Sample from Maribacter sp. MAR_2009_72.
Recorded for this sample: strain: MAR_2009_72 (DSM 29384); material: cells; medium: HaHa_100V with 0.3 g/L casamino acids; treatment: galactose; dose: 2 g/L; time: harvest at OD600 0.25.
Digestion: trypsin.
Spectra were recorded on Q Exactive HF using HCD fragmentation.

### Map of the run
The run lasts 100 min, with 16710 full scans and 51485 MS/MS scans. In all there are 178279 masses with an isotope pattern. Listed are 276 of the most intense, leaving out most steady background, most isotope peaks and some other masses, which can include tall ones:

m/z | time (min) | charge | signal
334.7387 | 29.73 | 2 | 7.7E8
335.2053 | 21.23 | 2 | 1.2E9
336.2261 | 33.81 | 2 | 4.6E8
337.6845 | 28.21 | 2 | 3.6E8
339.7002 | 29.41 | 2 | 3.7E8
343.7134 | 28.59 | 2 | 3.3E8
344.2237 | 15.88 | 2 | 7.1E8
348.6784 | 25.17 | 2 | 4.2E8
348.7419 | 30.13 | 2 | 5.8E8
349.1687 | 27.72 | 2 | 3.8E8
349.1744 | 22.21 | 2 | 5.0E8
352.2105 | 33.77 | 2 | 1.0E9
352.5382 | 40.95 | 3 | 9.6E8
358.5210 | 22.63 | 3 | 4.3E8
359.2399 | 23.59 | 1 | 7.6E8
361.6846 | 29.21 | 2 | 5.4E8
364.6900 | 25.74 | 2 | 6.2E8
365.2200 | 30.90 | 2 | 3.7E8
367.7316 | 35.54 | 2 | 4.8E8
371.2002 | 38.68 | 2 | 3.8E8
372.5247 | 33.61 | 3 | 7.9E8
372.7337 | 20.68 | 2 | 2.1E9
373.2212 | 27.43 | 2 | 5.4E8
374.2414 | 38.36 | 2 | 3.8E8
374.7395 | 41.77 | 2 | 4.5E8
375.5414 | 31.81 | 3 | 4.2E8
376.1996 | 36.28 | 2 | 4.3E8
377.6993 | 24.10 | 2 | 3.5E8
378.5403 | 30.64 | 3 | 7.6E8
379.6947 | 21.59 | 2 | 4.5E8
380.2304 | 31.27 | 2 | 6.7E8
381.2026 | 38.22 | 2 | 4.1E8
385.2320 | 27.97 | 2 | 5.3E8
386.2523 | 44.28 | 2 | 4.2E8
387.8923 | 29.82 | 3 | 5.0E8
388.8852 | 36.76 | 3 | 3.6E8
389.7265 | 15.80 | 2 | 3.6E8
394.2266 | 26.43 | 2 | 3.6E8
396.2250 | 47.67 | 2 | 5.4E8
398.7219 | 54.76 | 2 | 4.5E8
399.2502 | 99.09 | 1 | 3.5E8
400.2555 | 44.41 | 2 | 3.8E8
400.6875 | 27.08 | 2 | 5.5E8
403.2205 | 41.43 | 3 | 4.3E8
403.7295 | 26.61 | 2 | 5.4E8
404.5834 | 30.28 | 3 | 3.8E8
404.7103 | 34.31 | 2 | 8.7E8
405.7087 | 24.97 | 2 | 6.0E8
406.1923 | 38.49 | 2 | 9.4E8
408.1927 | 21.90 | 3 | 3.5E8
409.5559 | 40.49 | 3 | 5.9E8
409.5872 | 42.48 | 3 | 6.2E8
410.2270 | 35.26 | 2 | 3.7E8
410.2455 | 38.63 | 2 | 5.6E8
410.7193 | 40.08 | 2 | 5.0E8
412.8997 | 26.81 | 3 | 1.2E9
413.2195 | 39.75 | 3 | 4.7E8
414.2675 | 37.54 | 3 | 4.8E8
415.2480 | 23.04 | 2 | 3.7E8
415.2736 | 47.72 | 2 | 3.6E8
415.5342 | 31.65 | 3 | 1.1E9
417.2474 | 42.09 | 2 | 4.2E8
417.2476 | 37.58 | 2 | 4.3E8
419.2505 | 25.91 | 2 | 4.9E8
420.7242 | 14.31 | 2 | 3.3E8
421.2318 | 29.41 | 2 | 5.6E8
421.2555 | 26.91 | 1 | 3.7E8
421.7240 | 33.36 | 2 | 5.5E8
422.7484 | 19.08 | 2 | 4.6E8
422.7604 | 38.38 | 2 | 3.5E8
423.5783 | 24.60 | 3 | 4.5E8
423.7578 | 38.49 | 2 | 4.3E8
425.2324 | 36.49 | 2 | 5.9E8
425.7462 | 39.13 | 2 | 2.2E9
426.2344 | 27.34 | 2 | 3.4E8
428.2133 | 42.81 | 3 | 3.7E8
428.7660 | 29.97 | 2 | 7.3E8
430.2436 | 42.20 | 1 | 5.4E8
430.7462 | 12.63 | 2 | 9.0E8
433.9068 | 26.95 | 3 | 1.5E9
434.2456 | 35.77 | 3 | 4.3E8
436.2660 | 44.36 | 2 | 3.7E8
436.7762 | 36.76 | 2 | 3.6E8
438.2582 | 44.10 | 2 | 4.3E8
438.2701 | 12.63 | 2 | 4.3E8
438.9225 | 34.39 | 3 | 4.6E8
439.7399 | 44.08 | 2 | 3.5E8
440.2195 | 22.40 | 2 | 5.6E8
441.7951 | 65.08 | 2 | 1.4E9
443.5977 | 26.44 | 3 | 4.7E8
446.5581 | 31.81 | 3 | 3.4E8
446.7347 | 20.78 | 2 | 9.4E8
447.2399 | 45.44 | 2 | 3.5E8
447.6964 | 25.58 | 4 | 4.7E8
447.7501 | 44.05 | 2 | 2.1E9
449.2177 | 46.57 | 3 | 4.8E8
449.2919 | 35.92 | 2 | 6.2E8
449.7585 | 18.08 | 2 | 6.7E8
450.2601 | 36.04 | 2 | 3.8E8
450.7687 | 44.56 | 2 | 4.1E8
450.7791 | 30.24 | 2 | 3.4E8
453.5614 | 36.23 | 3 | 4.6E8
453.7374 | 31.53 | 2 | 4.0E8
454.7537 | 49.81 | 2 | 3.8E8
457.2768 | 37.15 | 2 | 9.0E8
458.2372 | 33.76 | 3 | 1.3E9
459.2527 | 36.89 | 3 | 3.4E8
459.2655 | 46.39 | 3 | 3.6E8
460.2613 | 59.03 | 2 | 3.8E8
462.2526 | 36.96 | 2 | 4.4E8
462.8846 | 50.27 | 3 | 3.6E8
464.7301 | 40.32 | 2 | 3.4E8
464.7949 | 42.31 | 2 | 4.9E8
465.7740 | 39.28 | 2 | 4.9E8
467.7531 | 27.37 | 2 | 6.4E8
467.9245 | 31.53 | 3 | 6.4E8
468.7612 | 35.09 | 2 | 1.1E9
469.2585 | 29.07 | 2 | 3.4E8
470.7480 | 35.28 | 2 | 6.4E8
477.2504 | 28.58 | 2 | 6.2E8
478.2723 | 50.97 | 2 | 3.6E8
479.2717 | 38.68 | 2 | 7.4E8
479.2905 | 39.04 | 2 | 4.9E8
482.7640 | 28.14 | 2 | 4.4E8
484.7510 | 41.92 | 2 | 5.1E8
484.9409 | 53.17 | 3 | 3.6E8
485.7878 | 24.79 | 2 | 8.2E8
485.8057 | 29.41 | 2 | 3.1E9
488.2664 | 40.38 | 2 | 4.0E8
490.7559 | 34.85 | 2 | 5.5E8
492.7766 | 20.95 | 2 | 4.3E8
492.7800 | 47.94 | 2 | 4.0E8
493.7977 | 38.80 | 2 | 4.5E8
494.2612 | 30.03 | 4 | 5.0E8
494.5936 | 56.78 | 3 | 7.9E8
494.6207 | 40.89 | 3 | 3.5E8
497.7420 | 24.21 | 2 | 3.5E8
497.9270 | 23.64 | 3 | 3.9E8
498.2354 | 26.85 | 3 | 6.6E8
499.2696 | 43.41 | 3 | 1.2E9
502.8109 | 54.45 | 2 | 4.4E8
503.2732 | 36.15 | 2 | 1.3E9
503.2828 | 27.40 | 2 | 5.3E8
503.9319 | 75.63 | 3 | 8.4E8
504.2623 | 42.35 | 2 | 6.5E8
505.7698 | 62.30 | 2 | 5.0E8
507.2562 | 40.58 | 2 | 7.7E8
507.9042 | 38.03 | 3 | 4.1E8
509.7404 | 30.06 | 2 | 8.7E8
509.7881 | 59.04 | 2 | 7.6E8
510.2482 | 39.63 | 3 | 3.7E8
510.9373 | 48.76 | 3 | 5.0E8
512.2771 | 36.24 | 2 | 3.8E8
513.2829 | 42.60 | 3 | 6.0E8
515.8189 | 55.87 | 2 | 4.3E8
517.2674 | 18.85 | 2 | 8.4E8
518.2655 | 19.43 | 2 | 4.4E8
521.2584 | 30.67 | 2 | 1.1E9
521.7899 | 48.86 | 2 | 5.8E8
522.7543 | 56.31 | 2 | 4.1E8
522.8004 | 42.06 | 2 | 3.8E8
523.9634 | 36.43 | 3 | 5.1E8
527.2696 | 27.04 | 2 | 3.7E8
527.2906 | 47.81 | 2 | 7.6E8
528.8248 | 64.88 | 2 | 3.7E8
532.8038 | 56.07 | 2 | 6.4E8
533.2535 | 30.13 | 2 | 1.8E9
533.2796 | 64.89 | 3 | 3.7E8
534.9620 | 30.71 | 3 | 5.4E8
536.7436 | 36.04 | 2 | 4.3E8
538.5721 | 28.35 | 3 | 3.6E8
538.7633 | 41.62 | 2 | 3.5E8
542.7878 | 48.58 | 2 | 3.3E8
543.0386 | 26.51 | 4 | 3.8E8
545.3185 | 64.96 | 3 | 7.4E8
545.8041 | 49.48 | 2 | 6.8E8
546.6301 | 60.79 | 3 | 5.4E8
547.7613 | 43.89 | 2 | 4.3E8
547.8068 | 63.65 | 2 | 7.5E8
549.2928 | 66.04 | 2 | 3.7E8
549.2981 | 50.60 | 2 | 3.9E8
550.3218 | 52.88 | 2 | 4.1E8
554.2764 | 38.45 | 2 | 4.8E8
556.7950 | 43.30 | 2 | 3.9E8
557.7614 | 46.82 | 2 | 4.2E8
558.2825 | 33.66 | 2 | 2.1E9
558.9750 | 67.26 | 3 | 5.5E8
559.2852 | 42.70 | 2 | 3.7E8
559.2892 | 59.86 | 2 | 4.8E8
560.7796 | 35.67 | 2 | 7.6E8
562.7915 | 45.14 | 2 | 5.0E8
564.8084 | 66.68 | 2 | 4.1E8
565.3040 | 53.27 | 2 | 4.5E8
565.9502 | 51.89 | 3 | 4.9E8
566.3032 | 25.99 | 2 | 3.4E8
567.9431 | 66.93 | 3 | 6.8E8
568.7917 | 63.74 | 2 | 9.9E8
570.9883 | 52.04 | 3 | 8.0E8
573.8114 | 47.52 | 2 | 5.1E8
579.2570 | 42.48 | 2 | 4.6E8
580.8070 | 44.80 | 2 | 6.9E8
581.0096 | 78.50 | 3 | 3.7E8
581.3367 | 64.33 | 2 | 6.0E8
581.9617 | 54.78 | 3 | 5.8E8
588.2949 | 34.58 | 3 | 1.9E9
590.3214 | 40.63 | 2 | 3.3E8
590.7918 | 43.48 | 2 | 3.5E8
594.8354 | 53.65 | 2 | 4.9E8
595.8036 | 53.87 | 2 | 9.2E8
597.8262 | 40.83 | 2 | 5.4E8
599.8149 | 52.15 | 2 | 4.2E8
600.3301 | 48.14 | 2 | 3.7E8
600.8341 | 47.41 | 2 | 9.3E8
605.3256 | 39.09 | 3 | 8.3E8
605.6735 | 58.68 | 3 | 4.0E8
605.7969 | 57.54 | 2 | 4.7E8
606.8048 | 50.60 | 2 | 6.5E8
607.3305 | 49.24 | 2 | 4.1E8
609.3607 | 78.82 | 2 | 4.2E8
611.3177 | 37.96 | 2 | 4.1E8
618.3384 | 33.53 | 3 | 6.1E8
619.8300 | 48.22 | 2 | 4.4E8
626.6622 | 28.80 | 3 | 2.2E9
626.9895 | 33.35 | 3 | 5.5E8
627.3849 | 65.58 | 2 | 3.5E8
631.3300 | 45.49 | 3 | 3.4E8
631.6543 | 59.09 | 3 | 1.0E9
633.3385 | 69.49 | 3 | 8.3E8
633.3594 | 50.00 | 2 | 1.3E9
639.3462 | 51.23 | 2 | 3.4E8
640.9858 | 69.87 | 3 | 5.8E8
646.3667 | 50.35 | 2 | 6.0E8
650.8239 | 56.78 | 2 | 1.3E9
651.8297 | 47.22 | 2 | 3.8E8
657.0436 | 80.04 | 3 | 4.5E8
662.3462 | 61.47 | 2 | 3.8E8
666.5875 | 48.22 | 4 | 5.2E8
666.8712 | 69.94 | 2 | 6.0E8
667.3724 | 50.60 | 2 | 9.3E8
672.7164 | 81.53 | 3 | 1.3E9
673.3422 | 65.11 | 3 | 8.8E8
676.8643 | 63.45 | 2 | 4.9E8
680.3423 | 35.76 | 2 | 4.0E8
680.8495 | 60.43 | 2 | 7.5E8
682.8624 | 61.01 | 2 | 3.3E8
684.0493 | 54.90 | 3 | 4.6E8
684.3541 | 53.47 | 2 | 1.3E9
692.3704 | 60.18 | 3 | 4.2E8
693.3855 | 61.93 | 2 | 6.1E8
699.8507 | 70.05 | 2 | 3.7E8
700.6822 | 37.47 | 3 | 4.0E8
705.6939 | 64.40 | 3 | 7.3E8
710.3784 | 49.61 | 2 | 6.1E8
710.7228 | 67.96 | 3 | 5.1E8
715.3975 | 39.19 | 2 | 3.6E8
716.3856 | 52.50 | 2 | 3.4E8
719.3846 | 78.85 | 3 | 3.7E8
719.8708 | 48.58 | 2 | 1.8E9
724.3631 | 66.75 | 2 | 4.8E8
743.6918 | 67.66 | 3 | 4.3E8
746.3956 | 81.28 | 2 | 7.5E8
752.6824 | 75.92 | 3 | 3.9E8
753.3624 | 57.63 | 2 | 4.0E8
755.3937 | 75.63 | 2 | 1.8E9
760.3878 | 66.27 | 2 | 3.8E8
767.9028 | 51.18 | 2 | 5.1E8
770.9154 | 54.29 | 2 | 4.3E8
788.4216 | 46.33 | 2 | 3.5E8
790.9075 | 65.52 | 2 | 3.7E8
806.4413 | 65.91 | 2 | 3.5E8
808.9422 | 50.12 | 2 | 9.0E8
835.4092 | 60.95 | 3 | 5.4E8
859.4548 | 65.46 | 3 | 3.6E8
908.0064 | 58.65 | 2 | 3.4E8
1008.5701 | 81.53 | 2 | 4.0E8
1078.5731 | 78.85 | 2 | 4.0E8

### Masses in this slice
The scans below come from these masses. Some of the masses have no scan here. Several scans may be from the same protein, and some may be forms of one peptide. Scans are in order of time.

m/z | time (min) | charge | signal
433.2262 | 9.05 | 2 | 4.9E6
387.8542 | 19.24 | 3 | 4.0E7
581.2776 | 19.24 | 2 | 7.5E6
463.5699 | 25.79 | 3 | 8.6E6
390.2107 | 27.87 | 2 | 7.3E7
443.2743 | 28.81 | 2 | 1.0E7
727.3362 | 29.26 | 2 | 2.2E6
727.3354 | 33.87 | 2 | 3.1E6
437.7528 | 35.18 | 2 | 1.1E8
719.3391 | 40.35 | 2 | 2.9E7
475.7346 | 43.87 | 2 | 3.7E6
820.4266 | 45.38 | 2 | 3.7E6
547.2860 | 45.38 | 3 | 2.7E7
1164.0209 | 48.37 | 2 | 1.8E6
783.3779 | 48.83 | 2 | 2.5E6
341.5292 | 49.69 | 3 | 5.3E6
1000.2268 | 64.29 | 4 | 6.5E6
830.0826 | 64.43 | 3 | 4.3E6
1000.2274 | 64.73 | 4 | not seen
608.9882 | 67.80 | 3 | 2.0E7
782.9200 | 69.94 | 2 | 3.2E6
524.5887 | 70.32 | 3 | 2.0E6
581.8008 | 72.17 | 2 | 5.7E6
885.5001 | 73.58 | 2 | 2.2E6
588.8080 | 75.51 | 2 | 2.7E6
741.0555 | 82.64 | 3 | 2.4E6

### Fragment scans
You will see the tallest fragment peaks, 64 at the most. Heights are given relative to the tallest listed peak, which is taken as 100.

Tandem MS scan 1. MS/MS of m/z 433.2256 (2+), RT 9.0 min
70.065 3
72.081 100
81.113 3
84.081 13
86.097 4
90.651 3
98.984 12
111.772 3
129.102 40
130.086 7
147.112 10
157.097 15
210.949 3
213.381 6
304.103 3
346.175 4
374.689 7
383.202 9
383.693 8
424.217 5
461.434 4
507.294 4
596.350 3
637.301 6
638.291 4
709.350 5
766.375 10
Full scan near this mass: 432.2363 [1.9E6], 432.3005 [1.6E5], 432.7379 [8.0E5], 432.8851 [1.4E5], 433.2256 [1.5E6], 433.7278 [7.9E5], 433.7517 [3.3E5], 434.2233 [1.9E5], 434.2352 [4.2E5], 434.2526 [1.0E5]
What each peak is: 147.112 [y1], 507.294 [y4], 709.350 [y6], 766.375 [y7], 383.693 [y7++], 157.097 [b2], 130.086 [y1-NH3], 346.175 [y6-H2O++], 374.689 [y7-H2O++], 129.102 [a2], 424.217 [precursor-H2O++], 72.081 [V immonium], 84.081 [K-NH3 immonium]
Best candidate: VGSDMTKK (fair)

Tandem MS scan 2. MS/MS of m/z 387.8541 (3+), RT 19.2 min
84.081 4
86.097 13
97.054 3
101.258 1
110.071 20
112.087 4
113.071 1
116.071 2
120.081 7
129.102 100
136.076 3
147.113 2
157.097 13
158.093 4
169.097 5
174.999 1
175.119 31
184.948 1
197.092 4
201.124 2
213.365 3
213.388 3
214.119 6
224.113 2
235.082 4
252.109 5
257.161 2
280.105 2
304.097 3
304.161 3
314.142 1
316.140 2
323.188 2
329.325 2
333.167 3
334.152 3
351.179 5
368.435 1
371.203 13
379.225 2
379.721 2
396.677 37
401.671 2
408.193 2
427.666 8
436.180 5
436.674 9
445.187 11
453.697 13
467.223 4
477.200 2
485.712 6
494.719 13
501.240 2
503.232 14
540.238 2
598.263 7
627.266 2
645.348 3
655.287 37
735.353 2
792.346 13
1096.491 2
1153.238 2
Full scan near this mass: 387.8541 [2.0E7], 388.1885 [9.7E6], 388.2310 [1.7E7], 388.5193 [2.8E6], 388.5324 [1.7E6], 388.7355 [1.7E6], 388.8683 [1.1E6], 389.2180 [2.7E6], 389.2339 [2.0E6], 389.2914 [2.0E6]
What each peak is: 175.119 [y1], 304.161 [y2], 467.223 [y3], 598.263 [y4], 655.287 [y5], 792.346 [y6], 396.677 [y6++], 453.697 [y7++], 503.232 [y8++], 157.097 [b2], 158.093 [y1-NH3], 445.187 [y7-NH3++], 494.719 [y8-NH3++], 485.712 [b9-NH3++], 129.102 [a2], 214.119 [internal VN], 224.113 [internal NH-CO], 252.109 [internal NH], 351.179 [internal VNH], 110.071 [H immonium], 112.087 [R-NH3 immonium], 136.076 [Y immonium]
Best candidate: GVVNHGMYER (firm)

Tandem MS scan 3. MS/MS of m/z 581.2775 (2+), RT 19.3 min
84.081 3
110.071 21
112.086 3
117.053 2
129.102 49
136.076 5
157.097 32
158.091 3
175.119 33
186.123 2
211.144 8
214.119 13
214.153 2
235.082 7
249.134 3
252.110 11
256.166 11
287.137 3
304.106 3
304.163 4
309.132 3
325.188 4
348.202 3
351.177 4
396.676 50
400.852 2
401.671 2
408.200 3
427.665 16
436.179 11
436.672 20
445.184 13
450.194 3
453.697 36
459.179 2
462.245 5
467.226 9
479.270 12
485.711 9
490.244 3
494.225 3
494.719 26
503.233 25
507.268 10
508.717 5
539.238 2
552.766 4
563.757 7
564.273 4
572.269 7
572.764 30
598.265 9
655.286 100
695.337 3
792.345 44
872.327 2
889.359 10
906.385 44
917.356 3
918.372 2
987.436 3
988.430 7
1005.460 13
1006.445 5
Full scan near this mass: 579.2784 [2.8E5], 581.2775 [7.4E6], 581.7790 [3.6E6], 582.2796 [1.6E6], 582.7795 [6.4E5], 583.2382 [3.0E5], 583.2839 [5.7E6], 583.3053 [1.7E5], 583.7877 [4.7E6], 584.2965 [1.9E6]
The same neutral mass as scan 2, in a different charge state and at about the same time. Shared peaks include scan 2's y2, y3, y4, y5, y6, y6++, y7++ and y8++.
What each peak is: 175.119 [y1], 304.163 [y2], 467.226 [y3], 598.265 [y4], 655.286 [y5], 792.345 [y6], 396.676 [y6++], 906.385 [y7], 453.697 [y7++], 1005.460 [y8], 503.233 [y8++], 552.766 [y9++], 157.097 [b2], 256.166 [b3], 507.268 [b5], 695.337 [b7], 987.436 [b9], 494.225 [b9++], 158.091 [y1-NH3], 287.137 [y2-NH3], 450.194 [y3-NH3], 889.359 [y7-NH3], 445.184 [y7-NH3++], 988.430 [y8-NH3], 494.719 [y8-NH3++], 490.244 [b5-NH3], 485.711 [b9-NH3++], 129.102 [a2], 479.270 [a5], 572.269 [precursor-H2O++], 572.764 [precursor-NH3++], 186.123 [internal VN-CO], 214.119 [internal VN], 252.110 [internal NH], 309.132 [internal NHG], 351.177 [internal VNH], 408.200 [internal VNHG], 110.071 [H immonium], 112.086 [R-NH3 immonium], 136.076 [Y immonium]
Best candidate: GVVNHGMYER (firm)

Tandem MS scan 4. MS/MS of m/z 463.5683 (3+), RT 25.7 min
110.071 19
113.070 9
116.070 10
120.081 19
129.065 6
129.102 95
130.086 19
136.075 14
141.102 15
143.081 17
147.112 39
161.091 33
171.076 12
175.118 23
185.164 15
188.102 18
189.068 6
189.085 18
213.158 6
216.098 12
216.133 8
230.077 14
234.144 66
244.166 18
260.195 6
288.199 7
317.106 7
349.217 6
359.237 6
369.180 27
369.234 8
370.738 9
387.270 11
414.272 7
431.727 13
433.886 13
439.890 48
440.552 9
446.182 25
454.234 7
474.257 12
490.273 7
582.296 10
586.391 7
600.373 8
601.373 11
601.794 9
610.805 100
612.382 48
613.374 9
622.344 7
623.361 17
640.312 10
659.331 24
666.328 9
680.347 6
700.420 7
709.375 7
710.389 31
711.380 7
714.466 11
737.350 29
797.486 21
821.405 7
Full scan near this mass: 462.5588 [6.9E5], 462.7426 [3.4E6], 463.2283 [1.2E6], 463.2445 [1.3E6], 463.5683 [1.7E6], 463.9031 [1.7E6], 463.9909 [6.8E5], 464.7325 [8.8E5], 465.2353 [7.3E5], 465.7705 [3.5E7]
What each peak is: 175.118 [y1], 288.199 [y2], 359.237 [y3], 490.273 [y4], 474.257 [y8++], 582.296 [y10++], 610.805 [y11++], 659.331 [y12++], 439.890 [y12+++], 601.794 [y11-H2O++], 141.102 [a2]
Best candidate: APGTDRETAMAIR (firm)

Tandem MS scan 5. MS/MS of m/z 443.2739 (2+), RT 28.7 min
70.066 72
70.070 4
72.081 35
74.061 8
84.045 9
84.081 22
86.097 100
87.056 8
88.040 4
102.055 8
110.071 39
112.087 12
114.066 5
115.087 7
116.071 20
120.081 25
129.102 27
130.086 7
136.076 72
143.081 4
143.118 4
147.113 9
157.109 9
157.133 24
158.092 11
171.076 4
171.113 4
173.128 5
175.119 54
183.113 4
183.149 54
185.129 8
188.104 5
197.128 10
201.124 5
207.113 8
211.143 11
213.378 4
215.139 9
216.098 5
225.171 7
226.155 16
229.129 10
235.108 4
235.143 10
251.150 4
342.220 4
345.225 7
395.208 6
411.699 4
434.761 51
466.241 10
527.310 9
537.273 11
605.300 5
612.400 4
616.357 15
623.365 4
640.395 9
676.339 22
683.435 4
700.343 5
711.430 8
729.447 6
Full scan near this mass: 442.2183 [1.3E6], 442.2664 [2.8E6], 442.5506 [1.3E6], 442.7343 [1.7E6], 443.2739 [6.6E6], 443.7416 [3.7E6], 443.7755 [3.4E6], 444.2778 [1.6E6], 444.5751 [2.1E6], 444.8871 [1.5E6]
What each peak is: 175.119 [y1], 616.357 [y5], 729.447 [y6], 527.310 [b4], 640.395 [b5], 711.430 [b6], 157.109 [y1-H2O], 158.092 [y1-NH3], 229.129 [y2-NH3], 623.365 [b5-NH3], 612.400 [a5], 683.435 [a6], 434.761 [precursor-NH3++], 86.097 [L/I immonium], 112.087 [R-NH3 immonium]
Best candidate: RIWAIAR (firm)

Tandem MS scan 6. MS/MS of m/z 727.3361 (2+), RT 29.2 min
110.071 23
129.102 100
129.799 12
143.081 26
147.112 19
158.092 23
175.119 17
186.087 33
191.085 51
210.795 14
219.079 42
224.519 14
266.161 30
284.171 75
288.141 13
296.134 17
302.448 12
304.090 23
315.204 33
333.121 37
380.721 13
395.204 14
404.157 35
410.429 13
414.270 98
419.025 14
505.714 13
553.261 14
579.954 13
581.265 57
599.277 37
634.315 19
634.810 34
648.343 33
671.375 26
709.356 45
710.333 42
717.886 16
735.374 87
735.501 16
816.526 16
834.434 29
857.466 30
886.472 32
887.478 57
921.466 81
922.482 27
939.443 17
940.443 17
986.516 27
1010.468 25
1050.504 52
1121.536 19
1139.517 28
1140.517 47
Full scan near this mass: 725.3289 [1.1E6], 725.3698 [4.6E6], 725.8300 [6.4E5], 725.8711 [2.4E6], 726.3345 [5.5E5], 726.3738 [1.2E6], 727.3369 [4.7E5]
What each peak is: 147.112 [y1], 414.270 [y4], 648.343 [y6], 735.374 [y7], 834.434 [y8], 921.466 [y9], 1050.504 [y10], 1121.536 [y11], 219.079 [b2], 333.121 [b3], 404.157 [b4], 129.102 [y1-H2O], 857.466 [y9-CH4SO], 986.516 [y10-CH4SO], 191.085 [a2]
Best candidate: SMNAESVSSM(ox)PGIK (firm)

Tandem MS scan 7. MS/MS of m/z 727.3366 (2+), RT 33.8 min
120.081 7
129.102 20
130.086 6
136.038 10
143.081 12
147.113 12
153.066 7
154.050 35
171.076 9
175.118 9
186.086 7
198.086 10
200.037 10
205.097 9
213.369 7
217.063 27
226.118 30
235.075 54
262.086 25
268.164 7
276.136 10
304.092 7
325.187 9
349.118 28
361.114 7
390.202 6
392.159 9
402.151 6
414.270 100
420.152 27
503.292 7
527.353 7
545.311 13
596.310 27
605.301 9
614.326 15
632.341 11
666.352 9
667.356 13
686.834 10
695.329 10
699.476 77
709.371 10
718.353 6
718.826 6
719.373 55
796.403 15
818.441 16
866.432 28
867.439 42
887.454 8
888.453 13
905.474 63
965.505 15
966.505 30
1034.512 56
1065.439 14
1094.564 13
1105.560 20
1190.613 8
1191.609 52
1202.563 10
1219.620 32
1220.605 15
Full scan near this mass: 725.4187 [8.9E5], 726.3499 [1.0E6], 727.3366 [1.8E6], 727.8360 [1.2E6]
What each peak is: 147.113 [y1], 414.270 [y4], 545.311 [y5], 632.341 [y6], 719.373 [y7], 818.441 [y8], 905.474 [y9], 1034.512 [y10], 1105.560 [y11], 235.075 [b2], 349.118 [b3], 420.152 [b4], 129.102 [y1-H2O], 130.086 [y1-NH3], 614.326 [y6-H2O], 887.454 [y9-H2O], 888.453 [y9-NH3], 1202.563 [y12-NH3], 171.076 [b2-CH4SO], 217.063 [b2-H2O], 392.159 [a4], 718.826 [precursor-NH3++], 186.086 [internal NA], 262.086 [internal M(ox)N], 268.164 [internal PGI]
Best candidate: SM(ox)NAESVSSMPGIK (firm)

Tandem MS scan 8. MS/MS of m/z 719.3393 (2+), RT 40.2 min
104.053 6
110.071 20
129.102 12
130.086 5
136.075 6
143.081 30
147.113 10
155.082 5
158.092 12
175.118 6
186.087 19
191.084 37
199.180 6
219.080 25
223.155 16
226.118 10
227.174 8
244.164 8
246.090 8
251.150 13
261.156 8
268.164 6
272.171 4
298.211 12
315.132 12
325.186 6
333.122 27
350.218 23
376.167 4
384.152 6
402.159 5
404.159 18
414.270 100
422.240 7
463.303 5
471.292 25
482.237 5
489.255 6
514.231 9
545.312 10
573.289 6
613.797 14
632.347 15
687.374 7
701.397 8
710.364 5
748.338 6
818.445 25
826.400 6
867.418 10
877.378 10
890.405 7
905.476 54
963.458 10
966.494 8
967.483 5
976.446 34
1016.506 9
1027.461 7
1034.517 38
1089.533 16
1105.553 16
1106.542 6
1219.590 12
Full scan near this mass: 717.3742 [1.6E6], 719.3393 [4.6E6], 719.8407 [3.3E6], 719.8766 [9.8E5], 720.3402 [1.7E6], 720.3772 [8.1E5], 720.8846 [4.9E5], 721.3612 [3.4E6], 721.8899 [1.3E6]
Compared with scan 6, this peptide measures about 15.99 Da lighter. Recurring here: scan 6's b2, b3, b4, y1 and y4. Shifted by that mass: that scan's y6 to 632.347, y8 to 818.445, y9 to 905.476, y10 to 1034.517, y11 to 1105.553.
What each peak is: 147.113 [y1], 414.270 [y4], 545.312 [y5], 632.347 [y6], 818.445 [y8], 905.476 [y9], 1034.517 [y10], 1105.553 [y11], 1219.590 [y12], 219.080 [b2], 333.122 [b3], 404.159 [b4], 129.102 [y1-H2O], 130.086 [y1-NH3], 1016.506 [y10-H2O], 191.084 [a2], 376.167 [a4], 155.082 [internal PG], 158.092 [internal NA-CO], 186.087 [internal NA], 246.090 [internal MN], 268.164 [internal PGI], 315.132 [internal NAE], 402.159 [internal NAES], 104.053 [M immonium]
Best candidate: SMNAESVSSMPGIK (firm)

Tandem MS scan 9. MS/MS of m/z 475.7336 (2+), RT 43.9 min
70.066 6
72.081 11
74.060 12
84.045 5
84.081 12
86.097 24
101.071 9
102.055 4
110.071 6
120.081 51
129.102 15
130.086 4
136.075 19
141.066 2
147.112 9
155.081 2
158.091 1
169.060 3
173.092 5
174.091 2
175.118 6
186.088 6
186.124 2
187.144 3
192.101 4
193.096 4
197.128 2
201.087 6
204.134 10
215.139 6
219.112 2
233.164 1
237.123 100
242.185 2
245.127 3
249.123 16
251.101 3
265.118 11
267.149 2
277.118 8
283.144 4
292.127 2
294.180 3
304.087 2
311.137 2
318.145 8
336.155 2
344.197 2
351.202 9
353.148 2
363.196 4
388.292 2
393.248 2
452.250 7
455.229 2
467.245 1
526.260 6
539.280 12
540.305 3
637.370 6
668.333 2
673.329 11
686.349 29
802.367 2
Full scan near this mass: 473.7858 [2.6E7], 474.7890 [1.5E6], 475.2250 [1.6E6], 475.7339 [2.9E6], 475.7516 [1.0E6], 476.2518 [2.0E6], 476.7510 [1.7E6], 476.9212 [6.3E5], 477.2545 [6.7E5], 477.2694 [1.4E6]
What each peak is: 147.112 [y1], 204.134 [y2], 351.202 [y3], 452.250 [y4], 539.280 [y5], 686.349 [y6], 265.118 [b2], 129.102 [y1-H2O], 130.086 [y1-NH3], 186.124 [y2-H2O], 668.333 [y6-H2O], 74.060 [a1], 237.123 [a2], 249.123 [internal TF], 283.144 [internal YF-CO], 311.137 [internal YF], 318.145 [internal FST-H2O], 336.155 [internal FST], 84.081 [K-NH3 immonium], 120.081 [F immonium], 136.075 [Y immonium]
Best candidate: TYFSTFGK (firm)

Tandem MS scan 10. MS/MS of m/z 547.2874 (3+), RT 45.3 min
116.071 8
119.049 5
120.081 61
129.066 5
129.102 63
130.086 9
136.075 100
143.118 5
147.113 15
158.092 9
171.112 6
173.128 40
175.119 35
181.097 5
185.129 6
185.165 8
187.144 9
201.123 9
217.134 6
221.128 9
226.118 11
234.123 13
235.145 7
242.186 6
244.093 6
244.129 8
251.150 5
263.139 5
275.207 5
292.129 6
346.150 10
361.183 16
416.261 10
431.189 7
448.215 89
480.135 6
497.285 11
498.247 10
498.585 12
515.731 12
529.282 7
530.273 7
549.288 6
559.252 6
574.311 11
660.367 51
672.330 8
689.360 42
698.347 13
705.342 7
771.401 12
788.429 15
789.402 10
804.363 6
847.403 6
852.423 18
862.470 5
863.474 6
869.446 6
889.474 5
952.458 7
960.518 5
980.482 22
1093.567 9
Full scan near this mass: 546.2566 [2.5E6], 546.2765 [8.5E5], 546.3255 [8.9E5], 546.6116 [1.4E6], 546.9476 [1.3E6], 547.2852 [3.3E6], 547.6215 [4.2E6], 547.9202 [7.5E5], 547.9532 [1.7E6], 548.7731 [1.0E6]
What each peak is: 175.119 [y1], 361.183 [y3], 181.097 [y3++], 448.215 [y4], 660.367 [y6], 788.429 [y7], 242.186 [b2], 689.360 [b6], 852.423 [b7], 980.482 [b8], 1093.567 [b9], 158.092 [y1-NH3], 431.189 [y4-NH3], 771.401 [y7-NH3], 672.330 [b6-NH3], 143.118 [internal LG-CO], 171.112 [internal LG], 226.118 [internal VSG-H2O], 244.093 [internal NE], 244.129 [internal VSG], 292.129 [internal YQ], 120.081 [F immonium], 136.075 [Y immonium]
Best candidate: KLGFNEYQLVSGER (firm)

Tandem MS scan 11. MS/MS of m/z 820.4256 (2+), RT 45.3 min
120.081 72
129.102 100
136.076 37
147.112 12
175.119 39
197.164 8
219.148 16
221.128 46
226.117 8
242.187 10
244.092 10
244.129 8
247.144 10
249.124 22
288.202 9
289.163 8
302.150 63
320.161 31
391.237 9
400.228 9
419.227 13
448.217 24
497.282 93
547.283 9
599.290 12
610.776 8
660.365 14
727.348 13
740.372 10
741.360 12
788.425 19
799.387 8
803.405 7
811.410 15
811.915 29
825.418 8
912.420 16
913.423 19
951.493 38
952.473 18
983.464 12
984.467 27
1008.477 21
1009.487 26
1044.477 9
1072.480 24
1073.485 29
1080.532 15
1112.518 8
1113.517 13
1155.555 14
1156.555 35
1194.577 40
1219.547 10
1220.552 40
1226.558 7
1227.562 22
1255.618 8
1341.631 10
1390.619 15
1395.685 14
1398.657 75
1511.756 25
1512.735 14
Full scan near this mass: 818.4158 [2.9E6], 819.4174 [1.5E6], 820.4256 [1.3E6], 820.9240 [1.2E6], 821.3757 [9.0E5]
Same neutral mass as scan 10, in a different charge state and at about the same time. Shared peaks include scan 10's b2, y1, y4, y6 and y7.
What each peak is: 175.119 [y1], 448.217 [y4], 547.283 [y5], 660.365 [y6], 788.425 [y7], 951.493 [y8], 1080.532 [y9], 1194.577 [y10], 1341.631 [y11], 1398.657 [y12], 1511.756 [y13], 242.187 [b2], 811.410 [precursor-H2O++], 811.915 [precursor-NH3++], 226.117 [internal VSG-H2O], 244.129 [internal VSG], 120.081 [F immonium], 136.076 [Y immonium]
Best candidate: KLGFNEYQLVSGER (firm)
Looks chimeric with: ATFVFGQM(ox)NEPPGAR, 2+, precursor 819.39. Ions: 320.161 [b3], 400.228 [y4], 419.227 [b4], 497.282 [y5], 740.372 [y7], 1072.480 [y10], 1219.547 [y11]

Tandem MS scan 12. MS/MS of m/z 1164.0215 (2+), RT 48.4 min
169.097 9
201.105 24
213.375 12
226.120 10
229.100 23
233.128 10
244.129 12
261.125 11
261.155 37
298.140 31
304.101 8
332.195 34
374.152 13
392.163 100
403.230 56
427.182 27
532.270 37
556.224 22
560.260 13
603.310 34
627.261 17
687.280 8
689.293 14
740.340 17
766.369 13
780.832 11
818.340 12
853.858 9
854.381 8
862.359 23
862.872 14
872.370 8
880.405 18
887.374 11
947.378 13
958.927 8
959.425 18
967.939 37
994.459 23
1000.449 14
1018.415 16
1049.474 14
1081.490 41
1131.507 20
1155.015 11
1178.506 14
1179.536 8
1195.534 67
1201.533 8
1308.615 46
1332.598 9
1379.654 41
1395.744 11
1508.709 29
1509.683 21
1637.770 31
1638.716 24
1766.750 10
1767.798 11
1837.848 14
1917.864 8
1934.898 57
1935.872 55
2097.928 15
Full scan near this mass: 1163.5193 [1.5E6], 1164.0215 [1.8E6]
What each peak is: 261.155 [y2], 332.195 [y3], 403.230 [y4], 532.270 [y5], 603.310 [y6], 766.369 [y7], 880.405 [y8], 994.459 [y9], 1081.490 [y10], 1195.534 [y11], 1308.615 [y12], 1379.654 [y13], 1508.709 [y14], 1637.770 [y15], 1766.750 [y16], 1837.848 [y17], 1934.898 [y18], 967.939 [y18++], 2097.928 [y19], 1049.474 [y19++], 229.100 [b2], 392.163 [b3], 560.260 [b5], 689.293 [b6], 818.340 [b7], 947.378 [b8], 1018.415 [b9], 1131.507 [b10], 1332.598 [b12], 244.129 [y2-NH3], 1178.506 [y11-NH3], 1917.864 [y18-NH3], 958.927 [y18-H2O++], 959.425 [y18-NH3++], 374.152 [b3-H2O], 201.105 [a2], 1155.015 [precursor-NH3++], 169.097 [internal PA], 233.128 [internal PY-CO], 261.125 [internal PY], 298.140 [internal PAE], 427.182 [internal PAEE], 556.224 [internal PAEEE], 627.261 [internal PAEEEA]
Best candidate: MPYPAEEEALNSNNYAEAANK picked at isotope +1 (firm)

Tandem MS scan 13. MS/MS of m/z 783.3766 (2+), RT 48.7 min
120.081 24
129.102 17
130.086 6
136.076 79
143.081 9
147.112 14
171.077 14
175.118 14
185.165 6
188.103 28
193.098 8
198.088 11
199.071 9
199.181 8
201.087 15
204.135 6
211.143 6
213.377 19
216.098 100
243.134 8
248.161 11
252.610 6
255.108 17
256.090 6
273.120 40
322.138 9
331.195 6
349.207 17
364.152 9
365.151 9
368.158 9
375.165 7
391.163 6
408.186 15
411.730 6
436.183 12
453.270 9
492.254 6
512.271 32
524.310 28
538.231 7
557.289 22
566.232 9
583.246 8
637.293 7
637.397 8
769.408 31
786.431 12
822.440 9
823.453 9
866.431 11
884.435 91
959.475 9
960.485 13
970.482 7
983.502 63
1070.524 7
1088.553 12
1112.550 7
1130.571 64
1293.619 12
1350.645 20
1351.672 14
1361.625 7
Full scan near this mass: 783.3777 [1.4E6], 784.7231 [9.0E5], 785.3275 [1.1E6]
What each peak is: 147.112 [y1], 248.161 [y2], 349.207 [y3], 512.271 [y4], 769.408 [y7], 884.435 [y8], 983.502 [y9], 492.254 [y9++], 1130.571 [y10], 1293.619 [y11], 1350.645 [y12], 216.098 [b2], 273.120 [b3], 436.183 [b4], 583.246 [b5], 129.102 [y1-H2O], 130.086 [y1-NH3], 331.195 [y3-H2O], 866.431 [y8-H2O], 1112.550 [y10-H2O], 198.088 [b2-H2O], 199.071 [b2-NH3], 255.108 [b3-H2O], 256.090 [b3-NH3], 188.103 [a2], 408.186 [a4], 322.138 [internal TGY], 368.158 [internal GYF], 120.081 [F immonium], 136.076 [Y immonium]
Best candidate: NTGYFVN(deam)GTVYTTK (firm)

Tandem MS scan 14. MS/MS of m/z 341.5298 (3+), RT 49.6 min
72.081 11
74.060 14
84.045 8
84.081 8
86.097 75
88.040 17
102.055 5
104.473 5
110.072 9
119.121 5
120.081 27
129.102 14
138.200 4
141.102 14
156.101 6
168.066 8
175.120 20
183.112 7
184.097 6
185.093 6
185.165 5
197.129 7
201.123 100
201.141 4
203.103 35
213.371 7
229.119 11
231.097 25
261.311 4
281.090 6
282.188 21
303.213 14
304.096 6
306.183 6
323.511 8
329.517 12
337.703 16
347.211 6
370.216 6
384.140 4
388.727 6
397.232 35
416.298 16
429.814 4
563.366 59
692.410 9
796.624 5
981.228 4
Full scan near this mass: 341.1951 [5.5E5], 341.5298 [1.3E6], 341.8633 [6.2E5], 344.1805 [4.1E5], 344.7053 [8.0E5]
What each peak is: 175.120 [y1], 303.213 [y2], 416.298 [y3], 563.366 [y4], 282.188 [y4++], 692.410 [y5], 397.232 [y6++], 229.119 [b2], 337.703 [y5-H2O++], 88.040 [a1], 201.123 [a2], 203.103 [internal TE-CO], 231.097 [internal TE], 74.060 [T immonium], 84.045 [E-H2O immonium], 84.081 [K-NH3 immonium], 86.097 [L/I immonium], 102.055 [E immonium], 120.081 [F immonium]
Best candidate: DLTEFIKR picked at isotope +1 (firm)

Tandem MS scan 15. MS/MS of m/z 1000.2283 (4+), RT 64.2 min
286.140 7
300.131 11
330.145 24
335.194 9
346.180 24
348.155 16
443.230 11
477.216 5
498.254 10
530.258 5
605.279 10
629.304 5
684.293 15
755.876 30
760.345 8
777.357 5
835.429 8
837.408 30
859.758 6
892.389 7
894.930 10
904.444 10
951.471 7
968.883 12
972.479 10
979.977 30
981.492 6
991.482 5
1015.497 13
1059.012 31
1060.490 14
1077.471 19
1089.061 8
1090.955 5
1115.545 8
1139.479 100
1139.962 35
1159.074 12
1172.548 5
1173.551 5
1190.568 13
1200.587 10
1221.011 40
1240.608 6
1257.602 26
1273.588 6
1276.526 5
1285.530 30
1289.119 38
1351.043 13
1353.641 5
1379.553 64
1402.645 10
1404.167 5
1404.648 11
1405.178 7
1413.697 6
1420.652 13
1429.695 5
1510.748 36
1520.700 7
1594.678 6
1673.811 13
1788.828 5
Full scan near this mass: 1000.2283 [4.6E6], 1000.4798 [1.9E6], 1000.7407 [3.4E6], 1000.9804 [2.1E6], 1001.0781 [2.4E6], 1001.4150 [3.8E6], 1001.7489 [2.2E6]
What each peak is: 335.194 [y3], 498.254 [y4], 835.429 [y7], 972.479 [y8], 1200.587 [y10], 1257.602 [y11], 629.304 [y11++], 1413.697 [y13], 1510.748 [y14], 755.876 [y14++], 1673.811 [y15], 837.408 [y15++], 1788.828 [y16], 894.930 [y16++], 951.471 [y17++], 979.977 [y18++], 1015.497 [y19++], 1059.012 [y20++], 1115.545 [y21++], 1159.074 [y22++], 1240.608 [y23++], 1289.119 [y24++], 859.758 [y24+++], 1353.641 [y25++], 1404.167 [y26++], 346.180 [b3], 477.216 [b4], 605.279 [b5], 777.357 [b7], 892.389 [b8], 1077.471 [b10], 1190.568 [b11], 1420.652 [b13], 760.345 [b7-NH3], 1172.548 [b11-H2O], 1273.588 [b12-H2O], 1402.645 [b13-H2O], 286.140 [internal GLD], 330.145 [internal PYS-H2O], 348.155 [internal PYS], 1173.551 [b11-H2O iso1]
Best candidate: TMLMQTADGQITEPYSISAGLDYPGVGPMHSHLYTSK picked at isotope +1 (firm)

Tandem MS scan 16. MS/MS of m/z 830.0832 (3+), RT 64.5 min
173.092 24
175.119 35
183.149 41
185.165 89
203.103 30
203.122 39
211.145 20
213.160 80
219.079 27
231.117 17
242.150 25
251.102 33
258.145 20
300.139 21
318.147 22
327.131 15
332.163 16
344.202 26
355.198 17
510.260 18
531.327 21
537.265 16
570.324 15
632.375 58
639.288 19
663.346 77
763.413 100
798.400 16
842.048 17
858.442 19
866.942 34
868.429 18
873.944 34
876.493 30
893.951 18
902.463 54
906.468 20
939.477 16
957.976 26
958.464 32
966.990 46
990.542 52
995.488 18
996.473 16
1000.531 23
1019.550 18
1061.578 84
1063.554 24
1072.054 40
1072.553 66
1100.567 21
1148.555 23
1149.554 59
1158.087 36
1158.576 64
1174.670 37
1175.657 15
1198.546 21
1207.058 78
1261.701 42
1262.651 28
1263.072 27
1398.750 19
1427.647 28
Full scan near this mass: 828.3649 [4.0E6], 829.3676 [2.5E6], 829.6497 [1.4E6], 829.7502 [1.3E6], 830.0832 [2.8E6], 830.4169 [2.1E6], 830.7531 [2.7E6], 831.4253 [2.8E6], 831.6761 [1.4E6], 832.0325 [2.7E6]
What each peak is: 175.119 [y1], 531.327 [y5], 632.375 [y6], 763.413 [y7], 876.493 [y8], 990.542 [y9], 1061.578 [y10], 1174.670 [y11], 1261.701 [y12], 1398.750 [y13], 866.942 [y16++], 902.463 [y17++], 966.990 [y18++], 1072.054 [y20++], 1100.567 [y21++], 1158.087 [y22++], 173.092 [b2], 858.442 [y16-NH3++], 893.951 [y17-NH3++], 957.976 [y18-H2O++], 958.464 [y18-NH3++], 1063.554 [y20-NH3++], 1149.554 [y22-NH3++], 327.131 [b4-H2O], 537.265 [b6-H2O], 1148.555 [b23-NH3++], 183.149 [internal PI-CO], 203.103 [internal TT], 211.145 [internal PI], 1072.553 [y20++ iso1]
Best candidate: ATN(deam)GPIEAGYNHSIANIMTTAALR picked at isotope +1 (good)

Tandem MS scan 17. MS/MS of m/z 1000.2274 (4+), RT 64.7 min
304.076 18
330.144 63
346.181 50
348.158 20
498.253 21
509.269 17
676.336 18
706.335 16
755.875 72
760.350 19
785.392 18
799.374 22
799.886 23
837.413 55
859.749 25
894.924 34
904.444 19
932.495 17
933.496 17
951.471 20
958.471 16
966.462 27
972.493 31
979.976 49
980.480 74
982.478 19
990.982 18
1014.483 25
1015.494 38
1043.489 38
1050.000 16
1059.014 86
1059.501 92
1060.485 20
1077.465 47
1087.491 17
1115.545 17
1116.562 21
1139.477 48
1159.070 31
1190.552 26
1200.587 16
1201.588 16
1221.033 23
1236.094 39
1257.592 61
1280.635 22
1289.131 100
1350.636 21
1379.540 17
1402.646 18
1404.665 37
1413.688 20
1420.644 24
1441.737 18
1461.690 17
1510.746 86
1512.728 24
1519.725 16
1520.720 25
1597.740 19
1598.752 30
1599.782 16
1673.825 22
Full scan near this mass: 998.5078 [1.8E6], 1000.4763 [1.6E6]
What each peak is: 498.253 [y4], 972.493 [y8], 1200.587 [y10], 1257.592 [y11], 1413.688 [y13], 1510.746 [y14], 755.875 [y14++], 1673.825 [y15], 837.413 [y15++], 894.924 [y16++], 951.471 [y17++], 979.976 [y18++], 1015.494 [y19++], 1059.014 [y20++], 1115.545 [y21++], 1159.070 [y22++], 1289.131 [y24++], 859.749 [y24+++], 346.181 [b3], 706.335 [b6], 1077.465 [b10], 1190.552 [b11], 1420.644 [b13], 1050.000 [y20-H2O++], 1280.635 [y24-NH3++], 760.350 [b7-NH3], 1402.646 [b13-H2O], 330.144 [internal PYS-H2O], 348.158 [internal PYS], 980.480 [y18++ iso1], 1201.588 [y10 iso1]
Best candidate: TMLMQTADGQITEPYSISAGLDYPGVGPMHSHLYTSK picked at isotope +1 (firm)

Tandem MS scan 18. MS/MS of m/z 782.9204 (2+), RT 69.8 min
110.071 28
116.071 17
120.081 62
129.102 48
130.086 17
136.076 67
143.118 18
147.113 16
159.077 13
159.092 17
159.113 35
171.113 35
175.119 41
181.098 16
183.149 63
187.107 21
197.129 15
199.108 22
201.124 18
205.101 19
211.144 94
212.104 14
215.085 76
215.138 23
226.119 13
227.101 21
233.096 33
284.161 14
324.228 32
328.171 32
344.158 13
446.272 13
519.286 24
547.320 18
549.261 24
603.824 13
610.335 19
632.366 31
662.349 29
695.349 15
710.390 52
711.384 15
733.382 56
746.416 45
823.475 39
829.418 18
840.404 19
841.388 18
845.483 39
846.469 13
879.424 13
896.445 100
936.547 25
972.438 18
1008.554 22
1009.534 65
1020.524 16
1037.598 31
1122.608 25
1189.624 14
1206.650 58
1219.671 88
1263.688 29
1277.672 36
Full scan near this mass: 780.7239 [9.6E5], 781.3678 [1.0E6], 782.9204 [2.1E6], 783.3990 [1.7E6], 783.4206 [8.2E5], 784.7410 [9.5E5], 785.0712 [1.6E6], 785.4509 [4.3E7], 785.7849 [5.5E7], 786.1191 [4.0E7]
What each peak is: 147.113 [y1], 549.261 [y5], 662.349 [y6], 733.382 [y7], 896.445 [y8], 1009.534 [y9], 1122.608 [y10], 1219.671 [y11], 610.335 [y11++], 233.096 [b2], 129.102 [y1-H2O], 130.086 [y1-NH3], 879.424 [y8-NH3], 215.085 [b2-H2O], 328.171 [b3-H2O], 205.101 [a2], 324.228 [internal LPL], 136.076 [Y immonium]
Best candidate: MTLPLIYALNNSSK (firm)

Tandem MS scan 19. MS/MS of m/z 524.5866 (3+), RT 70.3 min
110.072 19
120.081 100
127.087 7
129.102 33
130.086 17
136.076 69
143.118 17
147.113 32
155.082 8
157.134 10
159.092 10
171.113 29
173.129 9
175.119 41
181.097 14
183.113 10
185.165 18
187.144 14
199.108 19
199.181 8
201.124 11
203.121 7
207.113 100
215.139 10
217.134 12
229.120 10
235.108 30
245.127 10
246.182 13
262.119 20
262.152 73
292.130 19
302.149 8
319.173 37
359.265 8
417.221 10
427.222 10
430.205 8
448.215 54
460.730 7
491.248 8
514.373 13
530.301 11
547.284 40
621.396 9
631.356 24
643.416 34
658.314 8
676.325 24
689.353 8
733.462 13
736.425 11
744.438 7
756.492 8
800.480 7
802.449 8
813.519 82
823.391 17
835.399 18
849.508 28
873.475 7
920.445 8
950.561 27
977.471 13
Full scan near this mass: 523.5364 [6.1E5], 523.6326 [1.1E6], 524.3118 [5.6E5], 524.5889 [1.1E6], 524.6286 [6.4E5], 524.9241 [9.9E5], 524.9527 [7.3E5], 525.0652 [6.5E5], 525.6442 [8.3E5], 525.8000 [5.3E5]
What each peak is: 175.119 [y1], 262.152 [y2], 319.173 [y3], 448.215 [y4], 547.284 [y5], 676.325 [y6], 823.391 [y7], 920.445 [y8], 460.730 [y8++], 977.471 [y9], 235.108 [b2], 245.127 [y2-NH3], 302.149 [y3-NH3], 430.205 [y4-H2O], 658.314 [y6-H2O], 207.113 [a2], 127.087 [internal GP-CO], 155.082 [internal GP], 201.124 [internal EV-CO], 229.120 [internal EV], 262.119 [internal FN], 120.081 [F immonium]
Best candidate: SFFNVGPFEVEGSR (firm)
Looks chimeric with: AYGLELLLR, 2+, precursor 524.31. Ions: 292.130 [b3], 514.373 [y4], 643.416 [y5], 756.492 [y6], 813.519 [y7]

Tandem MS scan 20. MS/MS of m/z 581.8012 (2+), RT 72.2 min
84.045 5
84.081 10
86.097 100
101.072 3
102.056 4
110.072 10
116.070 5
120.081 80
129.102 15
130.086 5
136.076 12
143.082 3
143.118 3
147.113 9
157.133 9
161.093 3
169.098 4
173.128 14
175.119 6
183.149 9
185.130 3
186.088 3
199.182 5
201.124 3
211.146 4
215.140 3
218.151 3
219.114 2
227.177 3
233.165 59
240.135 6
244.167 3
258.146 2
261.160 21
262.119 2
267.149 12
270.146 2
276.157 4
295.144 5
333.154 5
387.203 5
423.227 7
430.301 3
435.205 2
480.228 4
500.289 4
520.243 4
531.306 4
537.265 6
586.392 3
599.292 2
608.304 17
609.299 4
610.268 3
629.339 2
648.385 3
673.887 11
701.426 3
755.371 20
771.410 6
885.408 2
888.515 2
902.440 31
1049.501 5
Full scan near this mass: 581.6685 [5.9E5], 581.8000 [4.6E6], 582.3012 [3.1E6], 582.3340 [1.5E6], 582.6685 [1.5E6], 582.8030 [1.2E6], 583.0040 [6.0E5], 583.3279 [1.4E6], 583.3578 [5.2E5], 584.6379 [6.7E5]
What each peak is: 147.113 [y1], 276.157 [y2], 423.227 [y3], 537.265 [y4], 608.304 [y5], 755.371 [y6], 902.440 [y7], 1049.501 [y8], 261.160 [b2], 129.102 [y1-H2O], 130.086 [y1-NH3], 258.146 [y2-H2O], 520.243 [y4-NH3], 885.408 [y7-NH3], 233.165 [a2], 186.088 [internal AN], 219.114 [internal FA], 262.119 [internal NF], 267.149 [internal FF-CO], 295.144 [internal FF], 333.154 [internal FAN], 84.045 [E-H2O immonium], 84.081 [K-NH3 immonium], 86.097 [L/I immonium], 102.056 [E immonium], 120.081 [F immonium]
Best candidate: LFFFANFEK (firm)

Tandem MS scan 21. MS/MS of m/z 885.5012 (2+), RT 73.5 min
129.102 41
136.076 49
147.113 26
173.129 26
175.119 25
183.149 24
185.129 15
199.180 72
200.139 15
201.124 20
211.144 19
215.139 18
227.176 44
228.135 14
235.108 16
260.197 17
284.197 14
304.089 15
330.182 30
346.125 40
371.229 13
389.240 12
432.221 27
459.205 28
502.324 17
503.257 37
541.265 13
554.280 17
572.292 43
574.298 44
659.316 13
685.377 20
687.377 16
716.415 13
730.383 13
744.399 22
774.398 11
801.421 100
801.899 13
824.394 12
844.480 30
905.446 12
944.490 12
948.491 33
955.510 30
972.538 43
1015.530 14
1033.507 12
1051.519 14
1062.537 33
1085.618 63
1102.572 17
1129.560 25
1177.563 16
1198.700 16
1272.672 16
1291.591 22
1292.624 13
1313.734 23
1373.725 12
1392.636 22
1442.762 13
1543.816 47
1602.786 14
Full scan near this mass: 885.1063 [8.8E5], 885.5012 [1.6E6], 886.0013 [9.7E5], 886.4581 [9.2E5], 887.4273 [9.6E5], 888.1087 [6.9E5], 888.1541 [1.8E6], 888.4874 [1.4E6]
What each peak is: 147.113 [y1], 260.197 [y2], 389.240 [y3], 502.324 [y4], 716.415 [y6], 844.480 [y7], 972.538 [y8], 1085.618 [y9], 1198.700 [y10], 1313.734 [y11], 1442.762 [y12], 1543.816 [y13], 227.176 [b2], 572.292 [b5], 685.377 [b6], 129.102 [y1-H2O], 371.229 [y3-H2O], 955.510 [y8-NH3], 554.280 [b5-H2O], 199.180 [a2], 346.125 [internal TED]
Best candidate: IITEDIIQQDVLELK (firm)

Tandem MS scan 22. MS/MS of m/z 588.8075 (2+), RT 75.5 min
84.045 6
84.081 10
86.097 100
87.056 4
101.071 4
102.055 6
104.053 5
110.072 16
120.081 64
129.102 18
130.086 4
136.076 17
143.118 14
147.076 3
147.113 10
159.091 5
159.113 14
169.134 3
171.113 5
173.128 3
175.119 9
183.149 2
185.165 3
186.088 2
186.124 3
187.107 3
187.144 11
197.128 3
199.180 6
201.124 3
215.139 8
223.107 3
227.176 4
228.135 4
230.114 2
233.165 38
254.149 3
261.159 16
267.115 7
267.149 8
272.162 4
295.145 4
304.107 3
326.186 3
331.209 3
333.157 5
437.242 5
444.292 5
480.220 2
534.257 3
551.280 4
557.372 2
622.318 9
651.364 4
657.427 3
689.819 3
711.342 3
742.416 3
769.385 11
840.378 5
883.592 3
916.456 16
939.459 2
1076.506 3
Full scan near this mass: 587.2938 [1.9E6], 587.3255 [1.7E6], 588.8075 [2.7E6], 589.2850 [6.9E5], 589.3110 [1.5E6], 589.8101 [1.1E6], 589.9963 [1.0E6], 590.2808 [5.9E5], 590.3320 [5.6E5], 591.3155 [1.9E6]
Compared with scan 20, the neutral mass is about 14.01 Da heavier. The peaks in common include that scan's b2 and y1. Moved by the same mass: that scan's y3 to 437.242, y4 to 551.280, y5 to 622.318, y6 to 769.385, y7 to 916.456.
What each peak is: 147.113 [y1], 437.242 [y3], 551.280 [y4], 622.318 [y5], 769.385 [y6], 916.456 [y7], 261.159 [b2], 129.102 [y1-H2O], 130.086 [y1-NH3], 272.162 [y2-H2O], 534.257 [y4-NH3], 233.165 [a2], 186.088 [internal AN], 267.149 [internal FF-CO], 295.145 [internal FF], 333.157 [internal FAN], 480.220 [internal FFAN], 84.081 [K-NH3 immonium], 86.097 [L/I immonium], 87.056 [N immonium], 120.081 [F immonium]
Best candidate: LFFFANFE(me)K (good)

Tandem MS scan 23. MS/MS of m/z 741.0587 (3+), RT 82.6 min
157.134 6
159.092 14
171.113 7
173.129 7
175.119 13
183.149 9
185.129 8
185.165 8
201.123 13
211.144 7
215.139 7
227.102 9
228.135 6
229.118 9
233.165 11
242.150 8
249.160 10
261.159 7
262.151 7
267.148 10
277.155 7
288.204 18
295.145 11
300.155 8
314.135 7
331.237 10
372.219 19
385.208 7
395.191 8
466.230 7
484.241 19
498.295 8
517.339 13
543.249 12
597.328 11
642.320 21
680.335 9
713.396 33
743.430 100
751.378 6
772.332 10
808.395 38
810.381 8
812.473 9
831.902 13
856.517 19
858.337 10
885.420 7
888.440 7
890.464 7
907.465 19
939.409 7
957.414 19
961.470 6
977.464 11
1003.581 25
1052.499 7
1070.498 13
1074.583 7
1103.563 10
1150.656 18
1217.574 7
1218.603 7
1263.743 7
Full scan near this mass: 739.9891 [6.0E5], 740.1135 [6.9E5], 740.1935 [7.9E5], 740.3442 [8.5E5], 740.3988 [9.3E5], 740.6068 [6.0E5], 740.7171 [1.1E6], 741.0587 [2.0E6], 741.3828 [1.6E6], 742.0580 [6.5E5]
What each peak is: 331.237 [y3], 517.339 [y5], 743.430 [y7], 372.219 [y7++], 856.517 [y8], 1003.581 [y9], 1150.656 [y10], 1263.743 [y11], 242.150 [b3], 543.249 [b6], 858.337 [b9], 957.414 [b10], 1070.498 [b11], 1217.574 [b12], 939.409 [b10-H2O], 1052.499 [b11-H2O], 300.155 [internal ALD], 314.135 [internal PES], 484.241 [internal PESVA], 597.328 [internal PESVAI]
Best candidate: GALDDADEAVIFFLPESVAIK picked at isotope +1 (firm)

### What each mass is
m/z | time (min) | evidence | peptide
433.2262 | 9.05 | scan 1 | VGSDMTKK (uncertain)
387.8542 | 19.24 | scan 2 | GVVNHGMYER
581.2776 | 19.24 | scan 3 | GVVNHGMYER
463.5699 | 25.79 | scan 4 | APGTDRETAMAIR
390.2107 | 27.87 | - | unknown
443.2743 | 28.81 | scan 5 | RIWAIAR
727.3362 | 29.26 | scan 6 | SMNAESVSSM(ox)PGIK
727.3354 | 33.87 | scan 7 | SM(ox)NAESVSSMPGIK
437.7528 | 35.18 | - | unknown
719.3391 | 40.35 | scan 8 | SMNAESVSSMPGIK
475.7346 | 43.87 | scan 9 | TYFSTFGK
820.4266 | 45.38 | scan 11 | KLGFNEYQLVSGER
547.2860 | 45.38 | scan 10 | KLGFNEYQLVSGER
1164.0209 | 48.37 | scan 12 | MPYPAEEEALNSNNYAEAANK picked at isotope +1
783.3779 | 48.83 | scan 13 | NTGYFVN(deam)GTVYTTK
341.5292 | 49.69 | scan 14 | DLTEFIKR picked at isotope +1
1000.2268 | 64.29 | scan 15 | TMLMQTADGQITEPYSISAGLDYPGVGPMHSHLYTSK picked at isotope +1
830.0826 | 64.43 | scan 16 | ATN(deam)GPIEAGYNHSIANIMTTAALR picked at isotope +1
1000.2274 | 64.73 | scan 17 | TMLMQTADGQITEPYSISAGLDYPGVGPMHSHLYTSK picked at isotope +1
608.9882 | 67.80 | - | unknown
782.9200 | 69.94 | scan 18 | MTLPLIYALNNSSK
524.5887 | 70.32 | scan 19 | SFFNVGPFEVEGSR
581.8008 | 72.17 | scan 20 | LFFFANFEK
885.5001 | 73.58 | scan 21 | IITEDIIQQDVLELK
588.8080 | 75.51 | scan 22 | LFFFANFE(me)K
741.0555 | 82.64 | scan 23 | GALDDADEAVIFFLPESVAIK picked at isotope +1